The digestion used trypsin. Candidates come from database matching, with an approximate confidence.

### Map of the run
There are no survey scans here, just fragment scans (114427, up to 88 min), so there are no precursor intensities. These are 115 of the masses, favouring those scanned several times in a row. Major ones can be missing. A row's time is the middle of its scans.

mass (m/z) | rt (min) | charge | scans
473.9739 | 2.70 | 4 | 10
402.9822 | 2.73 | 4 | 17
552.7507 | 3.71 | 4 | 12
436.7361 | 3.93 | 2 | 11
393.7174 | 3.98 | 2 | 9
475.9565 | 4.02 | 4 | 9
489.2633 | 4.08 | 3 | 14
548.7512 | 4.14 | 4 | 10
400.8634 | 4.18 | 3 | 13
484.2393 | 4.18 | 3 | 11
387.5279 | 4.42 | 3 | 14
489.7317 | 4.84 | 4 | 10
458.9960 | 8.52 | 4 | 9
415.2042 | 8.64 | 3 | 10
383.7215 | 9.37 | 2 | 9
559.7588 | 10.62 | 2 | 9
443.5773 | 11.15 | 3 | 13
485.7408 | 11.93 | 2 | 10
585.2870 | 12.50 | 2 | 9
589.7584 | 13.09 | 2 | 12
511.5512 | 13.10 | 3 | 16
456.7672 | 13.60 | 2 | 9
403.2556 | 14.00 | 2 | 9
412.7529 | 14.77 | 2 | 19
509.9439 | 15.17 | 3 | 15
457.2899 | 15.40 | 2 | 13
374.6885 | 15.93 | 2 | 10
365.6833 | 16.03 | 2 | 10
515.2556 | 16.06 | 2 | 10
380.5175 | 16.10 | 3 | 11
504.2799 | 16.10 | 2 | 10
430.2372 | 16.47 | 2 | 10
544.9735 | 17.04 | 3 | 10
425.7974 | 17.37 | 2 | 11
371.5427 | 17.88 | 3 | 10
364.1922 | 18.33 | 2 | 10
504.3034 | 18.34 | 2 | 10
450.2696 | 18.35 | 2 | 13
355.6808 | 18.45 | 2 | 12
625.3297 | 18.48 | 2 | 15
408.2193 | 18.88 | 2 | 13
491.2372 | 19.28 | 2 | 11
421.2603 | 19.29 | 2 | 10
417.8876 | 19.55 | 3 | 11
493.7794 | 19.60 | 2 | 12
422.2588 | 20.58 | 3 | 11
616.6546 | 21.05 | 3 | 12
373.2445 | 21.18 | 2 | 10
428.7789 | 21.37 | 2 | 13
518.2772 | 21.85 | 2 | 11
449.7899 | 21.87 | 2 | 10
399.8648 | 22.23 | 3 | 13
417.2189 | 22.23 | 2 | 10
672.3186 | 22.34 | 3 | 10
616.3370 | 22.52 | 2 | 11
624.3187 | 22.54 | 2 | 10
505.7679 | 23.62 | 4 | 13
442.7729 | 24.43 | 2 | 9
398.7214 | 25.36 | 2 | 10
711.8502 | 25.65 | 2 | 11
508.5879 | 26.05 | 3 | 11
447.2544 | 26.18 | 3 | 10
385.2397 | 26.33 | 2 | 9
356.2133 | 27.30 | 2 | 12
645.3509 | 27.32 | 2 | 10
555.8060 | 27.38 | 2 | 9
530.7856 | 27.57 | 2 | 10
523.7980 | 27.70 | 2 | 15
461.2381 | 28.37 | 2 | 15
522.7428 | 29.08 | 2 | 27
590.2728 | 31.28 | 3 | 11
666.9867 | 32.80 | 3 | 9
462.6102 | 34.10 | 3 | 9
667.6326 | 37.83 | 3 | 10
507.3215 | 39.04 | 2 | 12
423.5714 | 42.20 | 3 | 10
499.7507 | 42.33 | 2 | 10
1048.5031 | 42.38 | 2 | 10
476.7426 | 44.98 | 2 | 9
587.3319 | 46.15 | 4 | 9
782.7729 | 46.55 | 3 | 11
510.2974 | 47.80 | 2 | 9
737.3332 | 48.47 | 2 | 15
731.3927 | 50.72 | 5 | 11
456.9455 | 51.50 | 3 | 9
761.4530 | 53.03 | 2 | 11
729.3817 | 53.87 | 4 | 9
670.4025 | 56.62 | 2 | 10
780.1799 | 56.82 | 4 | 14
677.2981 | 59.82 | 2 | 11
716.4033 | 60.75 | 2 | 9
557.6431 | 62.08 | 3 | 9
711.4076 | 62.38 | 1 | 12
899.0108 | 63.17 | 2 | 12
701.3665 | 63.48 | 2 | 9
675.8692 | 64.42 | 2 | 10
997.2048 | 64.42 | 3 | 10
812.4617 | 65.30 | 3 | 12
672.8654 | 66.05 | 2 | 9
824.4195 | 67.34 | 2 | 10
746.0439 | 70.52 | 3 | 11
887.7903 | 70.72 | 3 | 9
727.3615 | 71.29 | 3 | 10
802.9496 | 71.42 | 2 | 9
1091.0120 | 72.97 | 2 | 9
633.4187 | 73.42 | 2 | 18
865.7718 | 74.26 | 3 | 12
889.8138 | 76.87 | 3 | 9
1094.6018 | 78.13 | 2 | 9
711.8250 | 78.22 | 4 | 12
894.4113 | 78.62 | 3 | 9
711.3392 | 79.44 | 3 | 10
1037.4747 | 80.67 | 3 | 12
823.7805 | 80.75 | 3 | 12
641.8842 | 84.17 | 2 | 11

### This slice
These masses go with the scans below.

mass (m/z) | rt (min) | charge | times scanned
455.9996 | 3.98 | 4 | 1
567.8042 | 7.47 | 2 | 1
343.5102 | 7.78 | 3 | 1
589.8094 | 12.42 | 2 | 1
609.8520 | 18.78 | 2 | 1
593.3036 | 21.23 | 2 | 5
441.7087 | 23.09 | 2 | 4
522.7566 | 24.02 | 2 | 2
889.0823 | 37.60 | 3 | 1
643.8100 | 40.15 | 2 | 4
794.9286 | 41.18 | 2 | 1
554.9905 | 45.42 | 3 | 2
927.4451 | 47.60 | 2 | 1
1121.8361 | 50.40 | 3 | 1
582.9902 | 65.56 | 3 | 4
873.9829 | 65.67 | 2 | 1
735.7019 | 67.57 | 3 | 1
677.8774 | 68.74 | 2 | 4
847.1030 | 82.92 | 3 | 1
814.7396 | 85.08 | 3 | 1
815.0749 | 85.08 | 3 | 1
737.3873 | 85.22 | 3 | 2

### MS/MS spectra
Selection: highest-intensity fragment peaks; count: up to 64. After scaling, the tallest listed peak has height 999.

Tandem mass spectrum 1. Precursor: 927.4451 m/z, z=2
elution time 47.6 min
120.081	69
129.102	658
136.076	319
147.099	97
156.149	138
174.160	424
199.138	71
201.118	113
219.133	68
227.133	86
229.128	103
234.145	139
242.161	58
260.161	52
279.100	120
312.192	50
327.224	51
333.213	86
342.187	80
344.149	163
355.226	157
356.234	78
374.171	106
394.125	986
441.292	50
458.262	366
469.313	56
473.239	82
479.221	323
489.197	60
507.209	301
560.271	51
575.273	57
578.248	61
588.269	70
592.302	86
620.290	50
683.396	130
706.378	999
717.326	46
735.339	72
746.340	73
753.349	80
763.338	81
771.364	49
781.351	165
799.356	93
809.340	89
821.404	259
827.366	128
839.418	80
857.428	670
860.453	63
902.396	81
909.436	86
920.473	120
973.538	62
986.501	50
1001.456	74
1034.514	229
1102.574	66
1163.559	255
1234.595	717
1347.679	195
Match: YDDLIAENVDPEFVSK
Certainty: near certain
Identified fragments: {"Imm-F": 120.081, "y1-H2O+": 129.102, "Imm-Y": 136.076, "y2+": 234.145, "b2+": 279.100, "y3+": 333.213, "PEF internal": 374.171, "b3+": 394.125, "PEFV internal": 473.239, "b4-H2O+": 489.197, "b4+": 507.209, "PEFVS internal": 560.271, "y5-NH3+": 592.302, "b5+": 620.290, "y6+": 706.378, "y7+": 821.404, "y8+": 920.473, "y9+": 1034.514, "y10+": 1163.559, "y11+": 1234.595, "y12+": 1347.679}

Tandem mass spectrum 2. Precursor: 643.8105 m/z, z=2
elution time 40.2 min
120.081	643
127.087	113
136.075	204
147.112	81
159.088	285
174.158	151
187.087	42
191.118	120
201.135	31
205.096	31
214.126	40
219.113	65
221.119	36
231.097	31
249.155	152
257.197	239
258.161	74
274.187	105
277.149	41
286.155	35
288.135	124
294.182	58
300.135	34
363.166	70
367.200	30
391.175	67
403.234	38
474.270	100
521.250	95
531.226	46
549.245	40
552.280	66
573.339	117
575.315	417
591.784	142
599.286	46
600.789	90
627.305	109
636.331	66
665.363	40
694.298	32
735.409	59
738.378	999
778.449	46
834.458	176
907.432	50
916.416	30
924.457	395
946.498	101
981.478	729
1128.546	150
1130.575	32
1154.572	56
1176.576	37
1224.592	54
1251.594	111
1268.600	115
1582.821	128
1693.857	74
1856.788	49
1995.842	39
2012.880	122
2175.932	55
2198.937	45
Match: GTFGWYTAEVR
Certainty: near certain
Identified fragments: {"Imm-F": 120.081, "Imm-Y": 136.075, "FG internal": 205.096, "y2+": 274.187, "b3-H2O+": 288.135, "b4+": 363.166, "FGW internal": 391.175, "y3+": 403.234, "y4+": 474.270, "a5+": 521.250, "b5+": 549.245, "y5+": 575.315, "b6-H2O+": 694.298, "y6+": 738.378, "y7-NH3+": 907.432, "y7+": 924.457, "y8+": 981.478, "y9+": 1128.546}

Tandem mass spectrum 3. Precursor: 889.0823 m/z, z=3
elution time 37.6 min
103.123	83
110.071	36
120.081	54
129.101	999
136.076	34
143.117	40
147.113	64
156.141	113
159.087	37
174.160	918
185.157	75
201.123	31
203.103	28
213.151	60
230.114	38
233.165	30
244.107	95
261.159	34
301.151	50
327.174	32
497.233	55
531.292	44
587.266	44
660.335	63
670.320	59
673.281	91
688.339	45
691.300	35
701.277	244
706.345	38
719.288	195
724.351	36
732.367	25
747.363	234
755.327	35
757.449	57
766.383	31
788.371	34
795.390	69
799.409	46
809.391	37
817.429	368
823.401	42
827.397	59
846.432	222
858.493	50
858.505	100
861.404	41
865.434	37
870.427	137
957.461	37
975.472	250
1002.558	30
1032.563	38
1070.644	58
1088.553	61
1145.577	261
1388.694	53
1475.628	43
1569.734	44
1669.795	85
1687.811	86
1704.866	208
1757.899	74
Match: GADATVEEMNQESGVGIEVSEEQVR via the M+2 peak
Certainty: very likely
Identified fragments: {"SGVG internal": 301.151, "b6-H2O+": 497.233, "y4+": 531.292, "y5+": 660.335, "y6+": 747.363, "b8-H2O+": 755.327, "y15++": 823.401, "y7+": 846.432, "y8-H2O+": 957.461, "y8+": 975.472, "y9+": 1088.553, "y10+": 1145.577, "y13+": 1388.694}

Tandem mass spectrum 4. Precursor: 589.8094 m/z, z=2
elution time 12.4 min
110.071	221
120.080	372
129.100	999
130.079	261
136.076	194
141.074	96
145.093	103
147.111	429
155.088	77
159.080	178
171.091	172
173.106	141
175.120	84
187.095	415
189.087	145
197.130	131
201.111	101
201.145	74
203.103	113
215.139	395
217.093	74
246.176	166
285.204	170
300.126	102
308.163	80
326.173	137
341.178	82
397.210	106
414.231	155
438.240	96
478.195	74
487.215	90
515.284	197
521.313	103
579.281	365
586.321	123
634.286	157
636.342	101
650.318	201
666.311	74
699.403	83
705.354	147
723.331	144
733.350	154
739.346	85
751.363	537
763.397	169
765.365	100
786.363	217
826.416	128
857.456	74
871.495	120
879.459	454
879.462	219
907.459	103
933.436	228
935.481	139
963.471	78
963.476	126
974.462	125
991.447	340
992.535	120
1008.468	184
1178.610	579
Match: GEIKDDGAFVK
Certainty: near certain
Identified fragments: {"Imm-F": 120.080, "y1+": 147.111, "y2+": 246.176, "y5+": 521.313, "y6+": 636.342, "y7-H2O+": 733.350, "y7+": 751.363, "b8+": 786.363, "y8+": 879.459, "b9+": 933.436, "y9+": 992.535, "precursor+": 1178.610}

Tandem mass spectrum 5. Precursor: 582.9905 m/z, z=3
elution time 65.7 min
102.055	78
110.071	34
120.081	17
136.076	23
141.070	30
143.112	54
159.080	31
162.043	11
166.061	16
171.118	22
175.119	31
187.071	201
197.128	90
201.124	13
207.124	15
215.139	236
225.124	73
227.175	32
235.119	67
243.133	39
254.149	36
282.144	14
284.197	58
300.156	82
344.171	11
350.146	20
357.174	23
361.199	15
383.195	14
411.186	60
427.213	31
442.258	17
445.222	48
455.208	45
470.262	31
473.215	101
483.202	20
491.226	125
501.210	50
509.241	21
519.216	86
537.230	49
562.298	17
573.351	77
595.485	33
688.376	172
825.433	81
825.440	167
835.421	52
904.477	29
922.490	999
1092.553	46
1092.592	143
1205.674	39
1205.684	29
Match: ELGELLGIPHDLVWR
Certainty: near certain
Identified fragments: {"a1+": 102.055, "Imm-H": 110.071, "y1+": 175.119, "GE internal": 187.071, "PH-CO internal": 207.124, "a2+": 215.139, "b2-H2O+": 225.124, "LL internal": 227.175, "PH internal": 235.119, "b2+": 243.133, "b3-H2O+": 282.144, "LLG internal": 284.197, "b3+": 300.156, "y2-NH3+": 344.171, "PHD internal": 350.146, "y2+": 361.199, "b4-H2O+": 411.186, "y3-H2O+": 442.258, "PHDLV internal": 562.298, "y4+": 573.351, "y5+": 688.376, "y6+": 825.433, "y7-H2O+": 904.477, "y7+": 922.490, "y9+": 1092.592, "y10+": 1205.674}

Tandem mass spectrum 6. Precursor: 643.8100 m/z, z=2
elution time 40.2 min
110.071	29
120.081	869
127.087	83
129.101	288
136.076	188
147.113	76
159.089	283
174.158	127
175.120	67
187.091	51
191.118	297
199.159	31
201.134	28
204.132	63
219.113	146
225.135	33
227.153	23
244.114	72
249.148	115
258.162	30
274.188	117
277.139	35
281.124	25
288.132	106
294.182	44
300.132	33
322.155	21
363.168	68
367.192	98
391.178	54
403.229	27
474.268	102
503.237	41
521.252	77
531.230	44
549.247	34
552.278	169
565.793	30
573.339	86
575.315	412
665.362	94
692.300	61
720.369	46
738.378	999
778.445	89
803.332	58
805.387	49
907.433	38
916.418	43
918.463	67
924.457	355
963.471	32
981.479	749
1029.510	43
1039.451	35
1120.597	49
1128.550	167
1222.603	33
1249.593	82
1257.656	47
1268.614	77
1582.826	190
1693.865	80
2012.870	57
Same precursor as scan 2 and at about the same time. Recurring here: scan 2's y2+, y3+, y4+, y5+, y6+, y7+, y8+ and y9+.
Match: GTFGWYTAEVR
Certainty: near certain
Identified fragments: {"Imm-F": 120.081, "Imm-Y": 136.076, "Imm-W": 159.089, "y1+": 175.120, "y2+": 274.188, "b3-H2O+": 288.132, "b4+": 363.168, "FGW internal": 391.178, "y3+": 403.229, "y4+": 474.268, "a5+": 521.252, "b5-H2O+": 531.230, "b5+": 549.247, "y5+": 575.315, "y6-H2O+": 720.369, "y6+": 738.378, "y7-NH3+": 907.433, "y7+": 924.457, "y8-H2O+": 963.471, "y8+": 981.479, "y9+": 1128.550}

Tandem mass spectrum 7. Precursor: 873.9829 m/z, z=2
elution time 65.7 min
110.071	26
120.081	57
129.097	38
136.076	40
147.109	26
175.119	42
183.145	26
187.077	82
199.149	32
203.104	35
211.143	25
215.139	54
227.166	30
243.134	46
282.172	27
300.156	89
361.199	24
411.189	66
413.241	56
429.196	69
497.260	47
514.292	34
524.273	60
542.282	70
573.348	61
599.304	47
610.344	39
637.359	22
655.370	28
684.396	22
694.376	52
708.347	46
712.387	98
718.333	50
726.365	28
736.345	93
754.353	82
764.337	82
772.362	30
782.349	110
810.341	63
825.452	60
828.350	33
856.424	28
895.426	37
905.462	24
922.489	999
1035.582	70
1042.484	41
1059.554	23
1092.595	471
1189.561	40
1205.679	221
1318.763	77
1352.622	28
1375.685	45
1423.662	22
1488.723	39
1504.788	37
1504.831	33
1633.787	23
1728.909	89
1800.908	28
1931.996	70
The same neutral mass as scan 5, at another charge and at about the same time. Recurring here: scan 5's b2+, b3+, y1+, y2+, y4+, y7+, y9+ and y10+.
Match: ELGELLGIPHDLVWR
Certainty: near certain
Identified fragments: {"Imm-H": 110.071, "y1+": 175.119, "a2+": 215.139, "b2+": 243.134, "b3+": 300.156, "y2+": 361.199, "b4-H2O+": 411.189, "LGEL internal": 413.241, "b4+": 429.196, "b5-H2O+": 524.273, "b5+": 542.282, "y4+": 573.348, "b6-H2O+": 637.359, "b6+": 655.370, "a7+": 684.396, "b7-H2O+": 694.376, "b7+": 712.387, "y7-NH3+": 905.462, "y7+": 922.489, "y8+": 1035.582, "y9+": 1092.595, "y10+": 1205.679, "y11+": 1318.763, "y13+": 1504.831}
Likely also present: IPLAYFFYTTPEER/2 at m/z 873.94, with b2+ 211.143, y8+ 1042.484, y9+ 1189.561, y10+ 1352.622, y11+ 1423.662, y13+ 1633.787

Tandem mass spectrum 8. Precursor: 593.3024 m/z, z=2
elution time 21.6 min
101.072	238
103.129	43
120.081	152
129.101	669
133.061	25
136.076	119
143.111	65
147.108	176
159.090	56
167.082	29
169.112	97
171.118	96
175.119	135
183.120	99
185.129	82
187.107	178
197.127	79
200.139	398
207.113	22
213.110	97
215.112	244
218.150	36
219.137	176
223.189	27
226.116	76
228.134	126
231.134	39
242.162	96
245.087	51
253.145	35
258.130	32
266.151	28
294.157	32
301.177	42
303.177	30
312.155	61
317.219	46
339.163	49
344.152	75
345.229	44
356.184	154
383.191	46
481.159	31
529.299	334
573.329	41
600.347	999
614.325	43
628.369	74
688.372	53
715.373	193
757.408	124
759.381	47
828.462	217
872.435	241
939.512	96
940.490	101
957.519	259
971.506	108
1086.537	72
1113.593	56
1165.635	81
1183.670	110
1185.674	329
Match: VDVDEVPDVAK
Certainty: near certain
Identified fragments: {"a2+": 187.107, "y2-H2O+": 200.139, "y2+": 218.150, "y3+": 317.219, "y5+": 529.299, "y6+": 628.369, "y7+": 757.408, "y8+": 872.435, "y9+": 971.506, "y10+": 1086.537}

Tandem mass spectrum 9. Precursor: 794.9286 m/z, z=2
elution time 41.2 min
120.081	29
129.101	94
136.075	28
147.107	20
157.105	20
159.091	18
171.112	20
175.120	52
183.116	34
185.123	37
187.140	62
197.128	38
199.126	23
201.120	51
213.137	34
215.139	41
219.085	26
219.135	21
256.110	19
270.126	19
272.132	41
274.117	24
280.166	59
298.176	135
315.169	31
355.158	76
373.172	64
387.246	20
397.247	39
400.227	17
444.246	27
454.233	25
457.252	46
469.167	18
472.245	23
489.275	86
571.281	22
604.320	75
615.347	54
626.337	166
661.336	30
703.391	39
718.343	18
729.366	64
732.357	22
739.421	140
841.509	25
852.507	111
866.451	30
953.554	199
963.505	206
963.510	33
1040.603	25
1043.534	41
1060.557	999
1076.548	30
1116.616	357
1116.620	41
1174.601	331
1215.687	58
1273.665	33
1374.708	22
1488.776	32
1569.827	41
Match: LTTVNPPYVFGPQR
Certainty: near certain
Identified fragments: {"Imm-F": 120.081, "Imm-Y": 136.075, "y1+": 175.120, "b2-H2O+": 197.128, "b2+": 215.139, "b3-H2O+": 298.176, "TVN internal": 315.169, "b4-H2O+": 397.247, "y3+": 400.227, "y4+": 457.252, "y5+": 604.320, "PPYVFG internal": 661.336, "y6+": 703.391, "y7+": 866.451, "y8+": 963.505, "y9-NH3+": 1043.534, "y9+": 1060.557, "y10+": 1174.601, "y11+": 1273.665, "y12+": 1374.708}

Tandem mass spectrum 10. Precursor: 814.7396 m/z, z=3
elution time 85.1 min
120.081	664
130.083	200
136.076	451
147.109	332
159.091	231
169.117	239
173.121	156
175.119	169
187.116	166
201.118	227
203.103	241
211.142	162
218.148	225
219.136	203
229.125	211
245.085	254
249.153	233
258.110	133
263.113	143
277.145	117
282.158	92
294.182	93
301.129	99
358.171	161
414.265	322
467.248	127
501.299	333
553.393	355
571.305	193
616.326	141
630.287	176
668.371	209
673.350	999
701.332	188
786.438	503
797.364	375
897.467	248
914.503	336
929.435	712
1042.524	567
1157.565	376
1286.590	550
Match: YHSEIADLLDELEQLGDSPVAK
Certainty: near certain
Identified fragments: {"Imm-Y": 136.076, "y2+": 218.148, "EQ internal": 258.110, "b2+": 301.129, "y4+": 414.265, "y5+": 501.299, "y6+": 616.326, "b5+": 630.287, "y7+": 673.350, "b6+": 701.332, "y8+": 786.438, "y9-NH3+": 897.467, "y9+": 914.503, "b8+": 929.435, "b9+": 1042.524, "b10+": 1157.565, "b11+": 1286.590}

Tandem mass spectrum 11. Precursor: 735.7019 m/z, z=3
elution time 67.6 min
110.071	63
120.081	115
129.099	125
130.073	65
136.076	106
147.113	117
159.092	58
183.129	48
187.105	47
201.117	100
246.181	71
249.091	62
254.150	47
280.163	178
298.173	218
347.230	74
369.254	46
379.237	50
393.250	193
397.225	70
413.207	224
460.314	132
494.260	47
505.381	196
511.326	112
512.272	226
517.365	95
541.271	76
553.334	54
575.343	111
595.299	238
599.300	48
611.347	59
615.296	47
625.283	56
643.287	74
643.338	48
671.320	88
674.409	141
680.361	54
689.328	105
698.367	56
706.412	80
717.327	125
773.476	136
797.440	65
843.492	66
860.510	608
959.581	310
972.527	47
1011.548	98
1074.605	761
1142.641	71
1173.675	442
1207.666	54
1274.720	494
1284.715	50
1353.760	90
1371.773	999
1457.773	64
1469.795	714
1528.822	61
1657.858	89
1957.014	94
Match: TM[+15.9949]ADLEASVEGLEHGITLFR
Certainty: very likely
Identified fragments: {"Imm-H": 110.071, "Imm-F": 120.081, "b2+": 249.091, "y6+": 706.412, "y7+": 843.492, "y8+": 972.527, "y10+": 1142.641, "y13+": 1457.773, "y14+": 1528.822, "y15+": 1657.858, "y18+": 1957.014}

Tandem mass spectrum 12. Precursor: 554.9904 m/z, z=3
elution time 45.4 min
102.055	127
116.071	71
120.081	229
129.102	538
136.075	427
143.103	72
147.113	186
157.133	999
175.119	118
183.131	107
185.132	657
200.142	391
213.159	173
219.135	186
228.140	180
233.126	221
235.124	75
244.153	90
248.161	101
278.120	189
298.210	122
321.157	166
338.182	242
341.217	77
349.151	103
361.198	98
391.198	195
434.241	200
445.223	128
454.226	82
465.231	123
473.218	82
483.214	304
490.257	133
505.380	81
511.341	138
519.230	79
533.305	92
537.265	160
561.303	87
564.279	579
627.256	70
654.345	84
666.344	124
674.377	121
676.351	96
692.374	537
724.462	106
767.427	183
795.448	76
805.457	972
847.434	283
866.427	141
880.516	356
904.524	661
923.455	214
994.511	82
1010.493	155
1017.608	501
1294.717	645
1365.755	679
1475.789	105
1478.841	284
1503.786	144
Match: ALLAGGYLVLKPEYR
Certainty: near certain
Identified fragments: {"Imm-E": 102.055, "Imm-Y": 136.075, "a2+": 157.133, "y1+": 175.119, "LV internal": 213.159, "b3+": 298.210, "y2-NH3+": 321.157, "y2+": 338.182, "AGGY internal": 349.151, "GGYL internal": 391.198, "y4+": 564.279, "y12-H2O++": 674.377, "y5+": 692.374, "y6+": 805.457, "y7+": 904.524, "y8+": 1017.608, "y11+": 1294.717, "y12+": 1365.755, "y13+": 1478.841}
Likely also present: NILLSIGSYK/2 at m/z 554.32, with y1+ 147.113, b3+ 341.217, y6+ 654.345, y7+ 767.427, y8+ 880.516

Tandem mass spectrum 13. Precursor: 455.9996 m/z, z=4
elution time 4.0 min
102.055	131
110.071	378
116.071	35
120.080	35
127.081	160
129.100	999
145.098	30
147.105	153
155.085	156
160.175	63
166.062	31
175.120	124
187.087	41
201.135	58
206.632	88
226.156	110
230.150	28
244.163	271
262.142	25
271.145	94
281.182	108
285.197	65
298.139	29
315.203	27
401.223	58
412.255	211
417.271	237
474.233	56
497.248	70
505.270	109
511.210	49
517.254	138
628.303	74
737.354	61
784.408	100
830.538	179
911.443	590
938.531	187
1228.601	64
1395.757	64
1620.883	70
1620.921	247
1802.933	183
Match: EAPKEEAKPAETKPAPK
Certainty: very likely
Identified fragments: {"a1+": 102.055, "y4++": 206.632, "y2-H2O+": 226.156, "y2+": 244.163, "b3+": 298.139, "y3+": 315.203, "y4+": 412.255, "b7-H2O+": 737.354, "y9+": 938.531, "y13+": 1395.757, "y15+": 1620.883}

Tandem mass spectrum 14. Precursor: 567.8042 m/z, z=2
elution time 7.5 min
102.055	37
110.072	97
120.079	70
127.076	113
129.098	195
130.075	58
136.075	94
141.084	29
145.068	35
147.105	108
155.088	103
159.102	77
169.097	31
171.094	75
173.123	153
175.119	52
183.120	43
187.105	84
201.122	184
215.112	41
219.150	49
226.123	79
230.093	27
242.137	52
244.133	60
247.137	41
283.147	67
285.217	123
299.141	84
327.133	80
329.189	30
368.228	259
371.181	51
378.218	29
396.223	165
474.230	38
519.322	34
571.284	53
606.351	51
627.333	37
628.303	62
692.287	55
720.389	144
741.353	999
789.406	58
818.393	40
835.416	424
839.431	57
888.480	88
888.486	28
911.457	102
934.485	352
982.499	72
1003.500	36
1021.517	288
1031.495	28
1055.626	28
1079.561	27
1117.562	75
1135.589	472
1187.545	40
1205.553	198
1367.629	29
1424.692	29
Match: LSVDNSTTAVK
Certainty: near certain
Identified fragments: {"b2+": 201.122, "y5+": 519.322, "y6+": 606.351, "y7+": 720.389, "b8+": 818.393, "y8+": 835.416, "y9+": 934.485, "y10-H2O+": 1003.500, "y10+": 1021.517}

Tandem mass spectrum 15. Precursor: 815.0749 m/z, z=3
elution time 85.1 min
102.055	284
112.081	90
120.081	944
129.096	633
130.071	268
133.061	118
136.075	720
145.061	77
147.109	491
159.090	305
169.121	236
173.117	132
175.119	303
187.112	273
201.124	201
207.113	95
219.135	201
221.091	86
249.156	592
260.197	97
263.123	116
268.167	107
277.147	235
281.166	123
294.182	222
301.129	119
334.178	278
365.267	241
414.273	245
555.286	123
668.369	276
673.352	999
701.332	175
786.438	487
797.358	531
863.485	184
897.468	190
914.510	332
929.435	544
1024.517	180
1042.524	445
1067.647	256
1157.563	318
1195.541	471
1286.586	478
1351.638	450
Match: YHSEIADLLDELEQLGDSPVAK via the M+1 peak
Certainty: very likely
Identified fragments: {"Imm-E": 102.055, "Imm-Y": 136.075, "y2-NH3+": 201.124, "PVA internal": 268.167, "b2+": 301.129, "y4+": 414.273, "y7+": 673.352, "b6+": 701.332, "y8+": 786.438, "y9-NH3+": 897.468, "y9+": 914.510, "b8+": 929.435, "b9-H2O+": 1024.517, "b9+": 1042.524, "b10+": 1157.563, "b11+": 1286.586}

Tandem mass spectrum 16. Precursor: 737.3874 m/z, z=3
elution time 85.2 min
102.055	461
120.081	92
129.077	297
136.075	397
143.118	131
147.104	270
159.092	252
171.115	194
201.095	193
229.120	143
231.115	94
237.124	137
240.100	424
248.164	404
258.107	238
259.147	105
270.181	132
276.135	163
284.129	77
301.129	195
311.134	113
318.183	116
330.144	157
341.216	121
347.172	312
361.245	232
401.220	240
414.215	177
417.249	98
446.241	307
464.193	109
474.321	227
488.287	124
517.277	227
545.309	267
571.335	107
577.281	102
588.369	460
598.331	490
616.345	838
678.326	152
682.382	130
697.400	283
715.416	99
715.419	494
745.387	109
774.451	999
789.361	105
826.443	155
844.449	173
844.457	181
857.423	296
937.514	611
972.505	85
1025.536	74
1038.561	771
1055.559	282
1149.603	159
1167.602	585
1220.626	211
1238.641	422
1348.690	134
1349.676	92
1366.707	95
Match: QFAVVAVEQAETYWNLITK
Certainty: near certain
Identified fragments: {"Imm-E": 102.055, "Imm-F": 120.081, "Imm-Y": 136.075, "AV-CO internal": 143.118, "Imm-W": 159.092, "AV internal": 171.115, "VE internal": 229.120, "EQ-H2O internal": 240.100, "y2+": 248.164, "EQ internal": 258.107, "AVV internal": 270.181, "b2+": 276.135, "WN internal": 301.129, "FAV internal": 318.183, "b3-NH3+": 330.144, "NLI internal": 341.216, "b3+": 347.172, "y3+": 361.245, "WNL internal": 414.215, "FAVV internal": 417.249, "b4+": 446.241, "YWN internal": 464.193, "b5+": 545.309, "YWNL internal": 577.281, "y5+": 588.369, "b6-H2O+": 598.331, "b6+": 616.345, "b7-H2O+": 697.400, "b7+": 715.416, "y6+": 774.451, "b8-H2O+": 826.443, "b8+": 844.457, "y7+": 937.514, "b9+": 972.505, "b10-H2O+": 1025.536, "y8+": 1038.561, "y9-H2O+": 1149.603, "y9+": 1167.602, "y10-H2O+": 1220.626, "y10+": 1238.641, "y11-H2O+": 1348.690, "y11-NH3+": 1349.676, "y11+": 1366.707}

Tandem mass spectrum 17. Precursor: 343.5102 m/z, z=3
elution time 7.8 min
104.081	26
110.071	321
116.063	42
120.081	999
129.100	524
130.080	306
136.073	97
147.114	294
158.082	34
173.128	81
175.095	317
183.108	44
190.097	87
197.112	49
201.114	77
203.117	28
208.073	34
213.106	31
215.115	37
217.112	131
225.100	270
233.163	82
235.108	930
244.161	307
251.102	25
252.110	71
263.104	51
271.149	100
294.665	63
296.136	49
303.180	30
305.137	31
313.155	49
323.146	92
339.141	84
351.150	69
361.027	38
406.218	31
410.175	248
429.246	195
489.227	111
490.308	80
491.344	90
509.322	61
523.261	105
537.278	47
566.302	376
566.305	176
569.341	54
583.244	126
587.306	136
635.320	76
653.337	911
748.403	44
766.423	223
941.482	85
Match: DFLSHNAPK
Certainty: near certain
Identified fragments: {"Imm-H": 110.071, "Imm-F": 120.081, "y1+": 147.114, "SH internal": 225.100, "a2+": 235.108, "HN internal": 252.110, "b2+": 263.104, "HNA internal": 323.146, "SHN internal": 339.141, "y4+": 429.246, "y5+": 566.305, "y6-H2O+": 635.320, "y6+": 653.337, "y7-H2O+": 748.403, "y7+": 766.423}

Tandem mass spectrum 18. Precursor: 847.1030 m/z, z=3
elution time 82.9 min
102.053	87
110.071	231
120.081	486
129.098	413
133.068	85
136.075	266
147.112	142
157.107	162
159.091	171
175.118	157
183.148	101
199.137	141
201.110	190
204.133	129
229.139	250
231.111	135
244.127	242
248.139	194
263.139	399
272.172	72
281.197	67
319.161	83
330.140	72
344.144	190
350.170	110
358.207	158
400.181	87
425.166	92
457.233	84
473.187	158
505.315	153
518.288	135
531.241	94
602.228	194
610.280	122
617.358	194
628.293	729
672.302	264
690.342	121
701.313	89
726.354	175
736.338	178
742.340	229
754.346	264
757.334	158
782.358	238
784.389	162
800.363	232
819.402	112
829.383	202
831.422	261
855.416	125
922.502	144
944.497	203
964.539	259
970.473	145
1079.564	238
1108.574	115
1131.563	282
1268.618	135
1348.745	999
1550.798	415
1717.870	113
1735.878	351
Match: QFAENVIWPALHYILNPPDDGK via the M+2 peak
Certainty: very likely
Identified fragments: {"Imm-H": 110.071, "Imm-F": 120.081, "Imm-Y": 136.075, "y1+": 147.112, "Imm-W": 159.091, "y2+": 204.133, "a2+": 248.139, "y3+": 319.161, "b3-NH3+": 330.140, "PPDD internal": 425.166, "y5+": 531.241, "y6-H2O+": 610.280, "y6+": 628.293, "b6-NH3+": 672.302, "y7+": 742.340, "b7-H2O+": 784.389, "y8+": 855.416, "b8-H2O+": 970.473, "y10+": 1131.563, "y11+": 1268.618, "y15-H2O+": 1717.870, "y15+": 1735.878}

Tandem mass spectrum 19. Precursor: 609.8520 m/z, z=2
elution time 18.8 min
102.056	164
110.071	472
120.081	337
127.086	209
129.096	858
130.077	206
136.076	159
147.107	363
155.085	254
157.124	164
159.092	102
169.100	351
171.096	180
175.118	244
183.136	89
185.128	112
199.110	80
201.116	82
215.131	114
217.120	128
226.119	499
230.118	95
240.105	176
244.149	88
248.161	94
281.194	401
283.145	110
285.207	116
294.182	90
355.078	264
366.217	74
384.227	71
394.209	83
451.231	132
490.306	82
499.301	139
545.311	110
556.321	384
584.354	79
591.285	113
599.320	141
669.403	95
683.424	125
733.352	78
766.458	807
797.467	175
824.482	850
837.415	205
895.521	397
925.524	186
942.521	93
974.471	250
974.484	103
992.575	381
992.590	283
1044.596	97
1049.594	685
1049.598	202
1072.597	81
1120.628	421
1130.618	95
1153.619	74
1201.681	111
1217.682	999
Match: RNILSVNQFK
Certainty: toss-up
Identified fragments: {"Imm-F": 120.081, "y2+": 294.182, "b5+": 584.354, "b6+": 683.424, "b7+": 797.467, "b8+": 925.524, "y9-H2O+": 1044.596, "b9+": 1072.597}

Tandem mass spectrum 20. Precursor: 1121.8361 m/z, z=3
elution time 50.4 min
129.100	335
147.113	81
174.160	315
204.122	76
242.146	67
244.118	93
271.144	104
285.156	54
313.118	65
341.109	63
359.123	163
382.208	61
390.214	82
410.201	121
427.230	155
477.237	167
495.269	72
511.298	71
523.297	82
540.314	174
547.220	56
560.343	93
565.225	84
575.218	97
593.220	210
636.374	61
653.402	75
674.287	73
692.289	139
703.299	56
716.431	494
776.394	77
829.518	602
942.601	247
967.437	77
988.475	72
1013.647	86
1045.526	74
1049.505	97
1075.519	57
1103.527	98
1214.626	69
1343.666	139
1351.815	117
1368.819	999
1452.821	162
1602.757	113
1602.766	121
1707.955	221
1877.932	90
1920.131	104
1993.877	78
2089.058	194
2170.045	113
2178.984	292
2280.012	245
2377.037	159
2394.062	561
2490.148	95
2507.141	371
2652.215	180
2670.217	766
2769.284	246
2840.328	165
Match: N[+0.9840]GADYAVYINTGQEFDGSDAGARPDEAVSWGK via the M+2 peak
Certainty: very likely
Identified fragments: {"y1+": 147.113, "b4-H2O+": 341.109, "b4+": 359.123, "y3+": 390.214, "a6+": 565.225, "b6-H2O+": 575.218, "b6+": 593.220, "b7-H2O+": 674.287, "b7+": 692.289, "y7+": 776.394, "y9+": 988.475, "y13+": 1343.666, "y16+": 1602.757, "y19+": 1993.877, "y21+": 2178.984, "y22+": 2280.012, "y23-NH3+": 2377.037, "y23+": 2394.062, "y24-NH3+": 2490.148, "y24+": 2507.141, "y25-H2O+": 2652.215, "y25+": 2670.217, "y26+": 2769.284, "y27+": 2840.328}

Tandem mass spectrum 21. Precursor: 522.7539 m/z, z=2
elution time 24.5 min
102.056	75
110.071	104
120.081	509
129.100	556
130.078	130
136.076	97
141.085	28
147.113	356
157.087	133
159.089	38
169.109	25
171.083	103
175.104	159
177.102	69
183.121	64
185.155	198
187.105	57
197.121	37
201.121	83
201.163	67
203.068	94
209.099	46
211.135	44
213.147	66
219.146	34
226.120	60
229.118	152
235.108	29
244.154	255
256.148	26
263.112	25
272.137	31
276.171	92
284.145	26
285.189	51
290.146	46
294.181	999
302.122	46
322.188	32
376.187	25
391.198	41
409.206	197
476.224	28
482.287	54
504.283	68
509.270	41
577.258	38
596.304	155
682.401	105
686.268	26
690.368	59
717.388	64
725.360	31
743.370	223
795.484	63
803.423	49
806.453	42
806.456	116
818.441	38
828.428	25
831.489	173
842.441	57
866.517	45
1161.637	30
Match: SDVFSTNFK
Certainty: near certain
Identified fragments: {"Imm-F": 120.081, "y1-H2O+": 129.100, "y1+": 147.113, "b2+": 203.068, "y2-H2O+": 276.171, "y5-NH3++": 290.146, "y2+": 294.181, "y3-NH3+": 391.198, "y4+": 509.270, "y5+": 596.304, "y6-H2O+": 725.360, "y6+": 743.370, "y7+": 842.441}

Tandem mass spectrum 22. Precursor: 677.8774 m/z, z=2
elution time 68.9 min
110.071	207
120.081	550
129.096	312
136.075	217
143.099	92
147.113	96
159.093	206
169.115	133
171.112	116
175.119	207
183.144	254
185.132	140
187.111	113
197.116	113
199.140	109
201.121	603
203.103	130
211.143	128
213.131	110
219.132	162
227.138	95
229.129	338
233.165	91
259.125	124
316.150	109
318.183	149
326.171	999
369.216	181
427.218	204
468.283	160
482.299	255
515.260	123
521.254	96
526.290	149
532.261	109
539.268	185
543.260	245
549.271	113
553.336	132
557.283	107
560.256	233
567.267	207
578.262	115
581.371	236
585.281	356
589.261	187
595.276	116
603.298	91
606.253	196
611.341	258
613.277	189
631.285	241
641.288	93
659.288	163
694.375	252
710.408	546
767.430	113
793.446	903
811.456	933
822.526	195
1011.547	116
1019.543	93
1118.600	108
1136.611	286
Match: VPASLLETPIDLS
Certainty: likely
Identified fragments: {"y2-H2O+": 201.121, "y2+": 219.132, "y3-H2O+": 316.150, "PID internal": 326.171, "TPID internal": 427.218, "b5+": 468.283, "PASLL internal": 482.299, "y5-H2O+": 526.290, "b6+": 581.371, "PASLLE internal": 611.341, "b7+": 710.408, "b8-H2O+": 793.446, "b8+": 811.456, "b11-H2O+": 1118.600, "b11+": 1136.611}

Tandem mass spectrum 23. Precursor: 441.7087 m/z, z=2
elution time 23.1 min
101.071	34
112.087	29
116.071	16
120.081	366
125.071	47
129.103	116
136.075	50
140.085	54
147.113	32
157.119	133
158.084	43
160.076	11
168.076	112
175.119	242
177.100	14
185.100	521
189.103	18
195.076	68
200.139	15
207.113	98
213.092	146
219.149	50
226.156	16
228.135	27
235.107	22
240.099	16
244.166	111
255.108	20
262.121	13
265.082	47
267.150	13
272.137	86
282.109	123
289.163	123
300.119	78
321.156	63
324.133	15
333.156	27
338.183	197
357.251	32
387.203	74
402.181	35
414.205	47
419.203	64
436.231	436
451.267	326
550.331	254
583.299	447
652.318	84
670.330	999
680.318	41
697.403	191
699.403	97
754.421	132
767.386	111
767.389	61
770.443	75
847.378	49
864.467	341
Match: DPSFFNR
Certainty: near certain
Identified fragments: {"Imm-R-NH3": 112.087, "Imm-F": 120.081, "y1+": 175.119, "b2-H2O+": 195.076, "SF-CO internal": 207.113, "SF internal": 235.107, "FN internal": 262.121, "y2-NH3+": 272.137, "b3-H2O+": 282.109, "y2+": 289.163, "b3+": 300.119, "y3-NH3+": 419.203, "y3+": 436.231, "y4+": 583.299, "y5-H2O+": 652.318, "y5+": 670.330, "y6+": 767.386}

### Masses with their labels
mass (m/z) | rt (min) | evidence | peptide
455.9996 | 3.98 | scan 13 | EAPKEEAKPAETKPAPK
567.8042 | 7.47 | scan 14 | LSVDNSTTAVK
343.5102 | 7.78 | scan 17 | DFLSHNAPK
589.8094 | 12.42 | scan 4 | GEIKDDGAFVK
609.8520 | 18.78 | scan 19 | RNILSVNQFK (uncertain)
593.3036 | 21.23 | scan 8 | VDVDEVPDVAK
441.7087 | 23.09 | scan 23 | DPSFFNR
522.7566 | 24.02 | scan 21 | SDVFSTNFK
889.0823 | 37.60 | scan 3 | GADATVEEMNQESGVGIEVSEEQVR via the M+2 peak
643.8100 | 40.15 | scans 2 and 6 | GTFGWYTAEVR
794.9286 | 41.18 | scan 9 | LTTVNPPYVFGPQR
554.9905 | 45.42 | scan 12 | ALLAGGYLVLKPEYR
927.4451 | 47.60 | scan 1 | YDDLIAENVDPEFVSK
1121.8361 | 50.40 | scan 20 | N[+0.9840]GADYAVYINTGQEFDGSDAGARPDEAVSWGK via the M+2 peak
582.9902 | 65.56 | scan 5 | ELGELLGIPHDLVWR
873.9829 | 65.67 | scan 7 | ELGELLGIPHDLVWR
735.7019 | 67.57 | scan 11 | TM[+15.9949]ADLEASVEGLEHGITLFR
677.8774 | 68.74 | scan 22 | VPASLLETPIDLS (uncertain)
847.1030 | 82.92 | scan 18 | QFAENVIWPALHYILNPPDDGK via the M+2 peak
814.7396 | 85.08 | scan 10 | YHSEIADLLDELEQLGDSPVAK
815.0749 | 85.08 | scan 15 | YHSEIADLLDELEQLGDSPVAK via the M+1 peak
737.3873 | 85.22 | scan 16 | QFAVVAVEQAETYWNLITK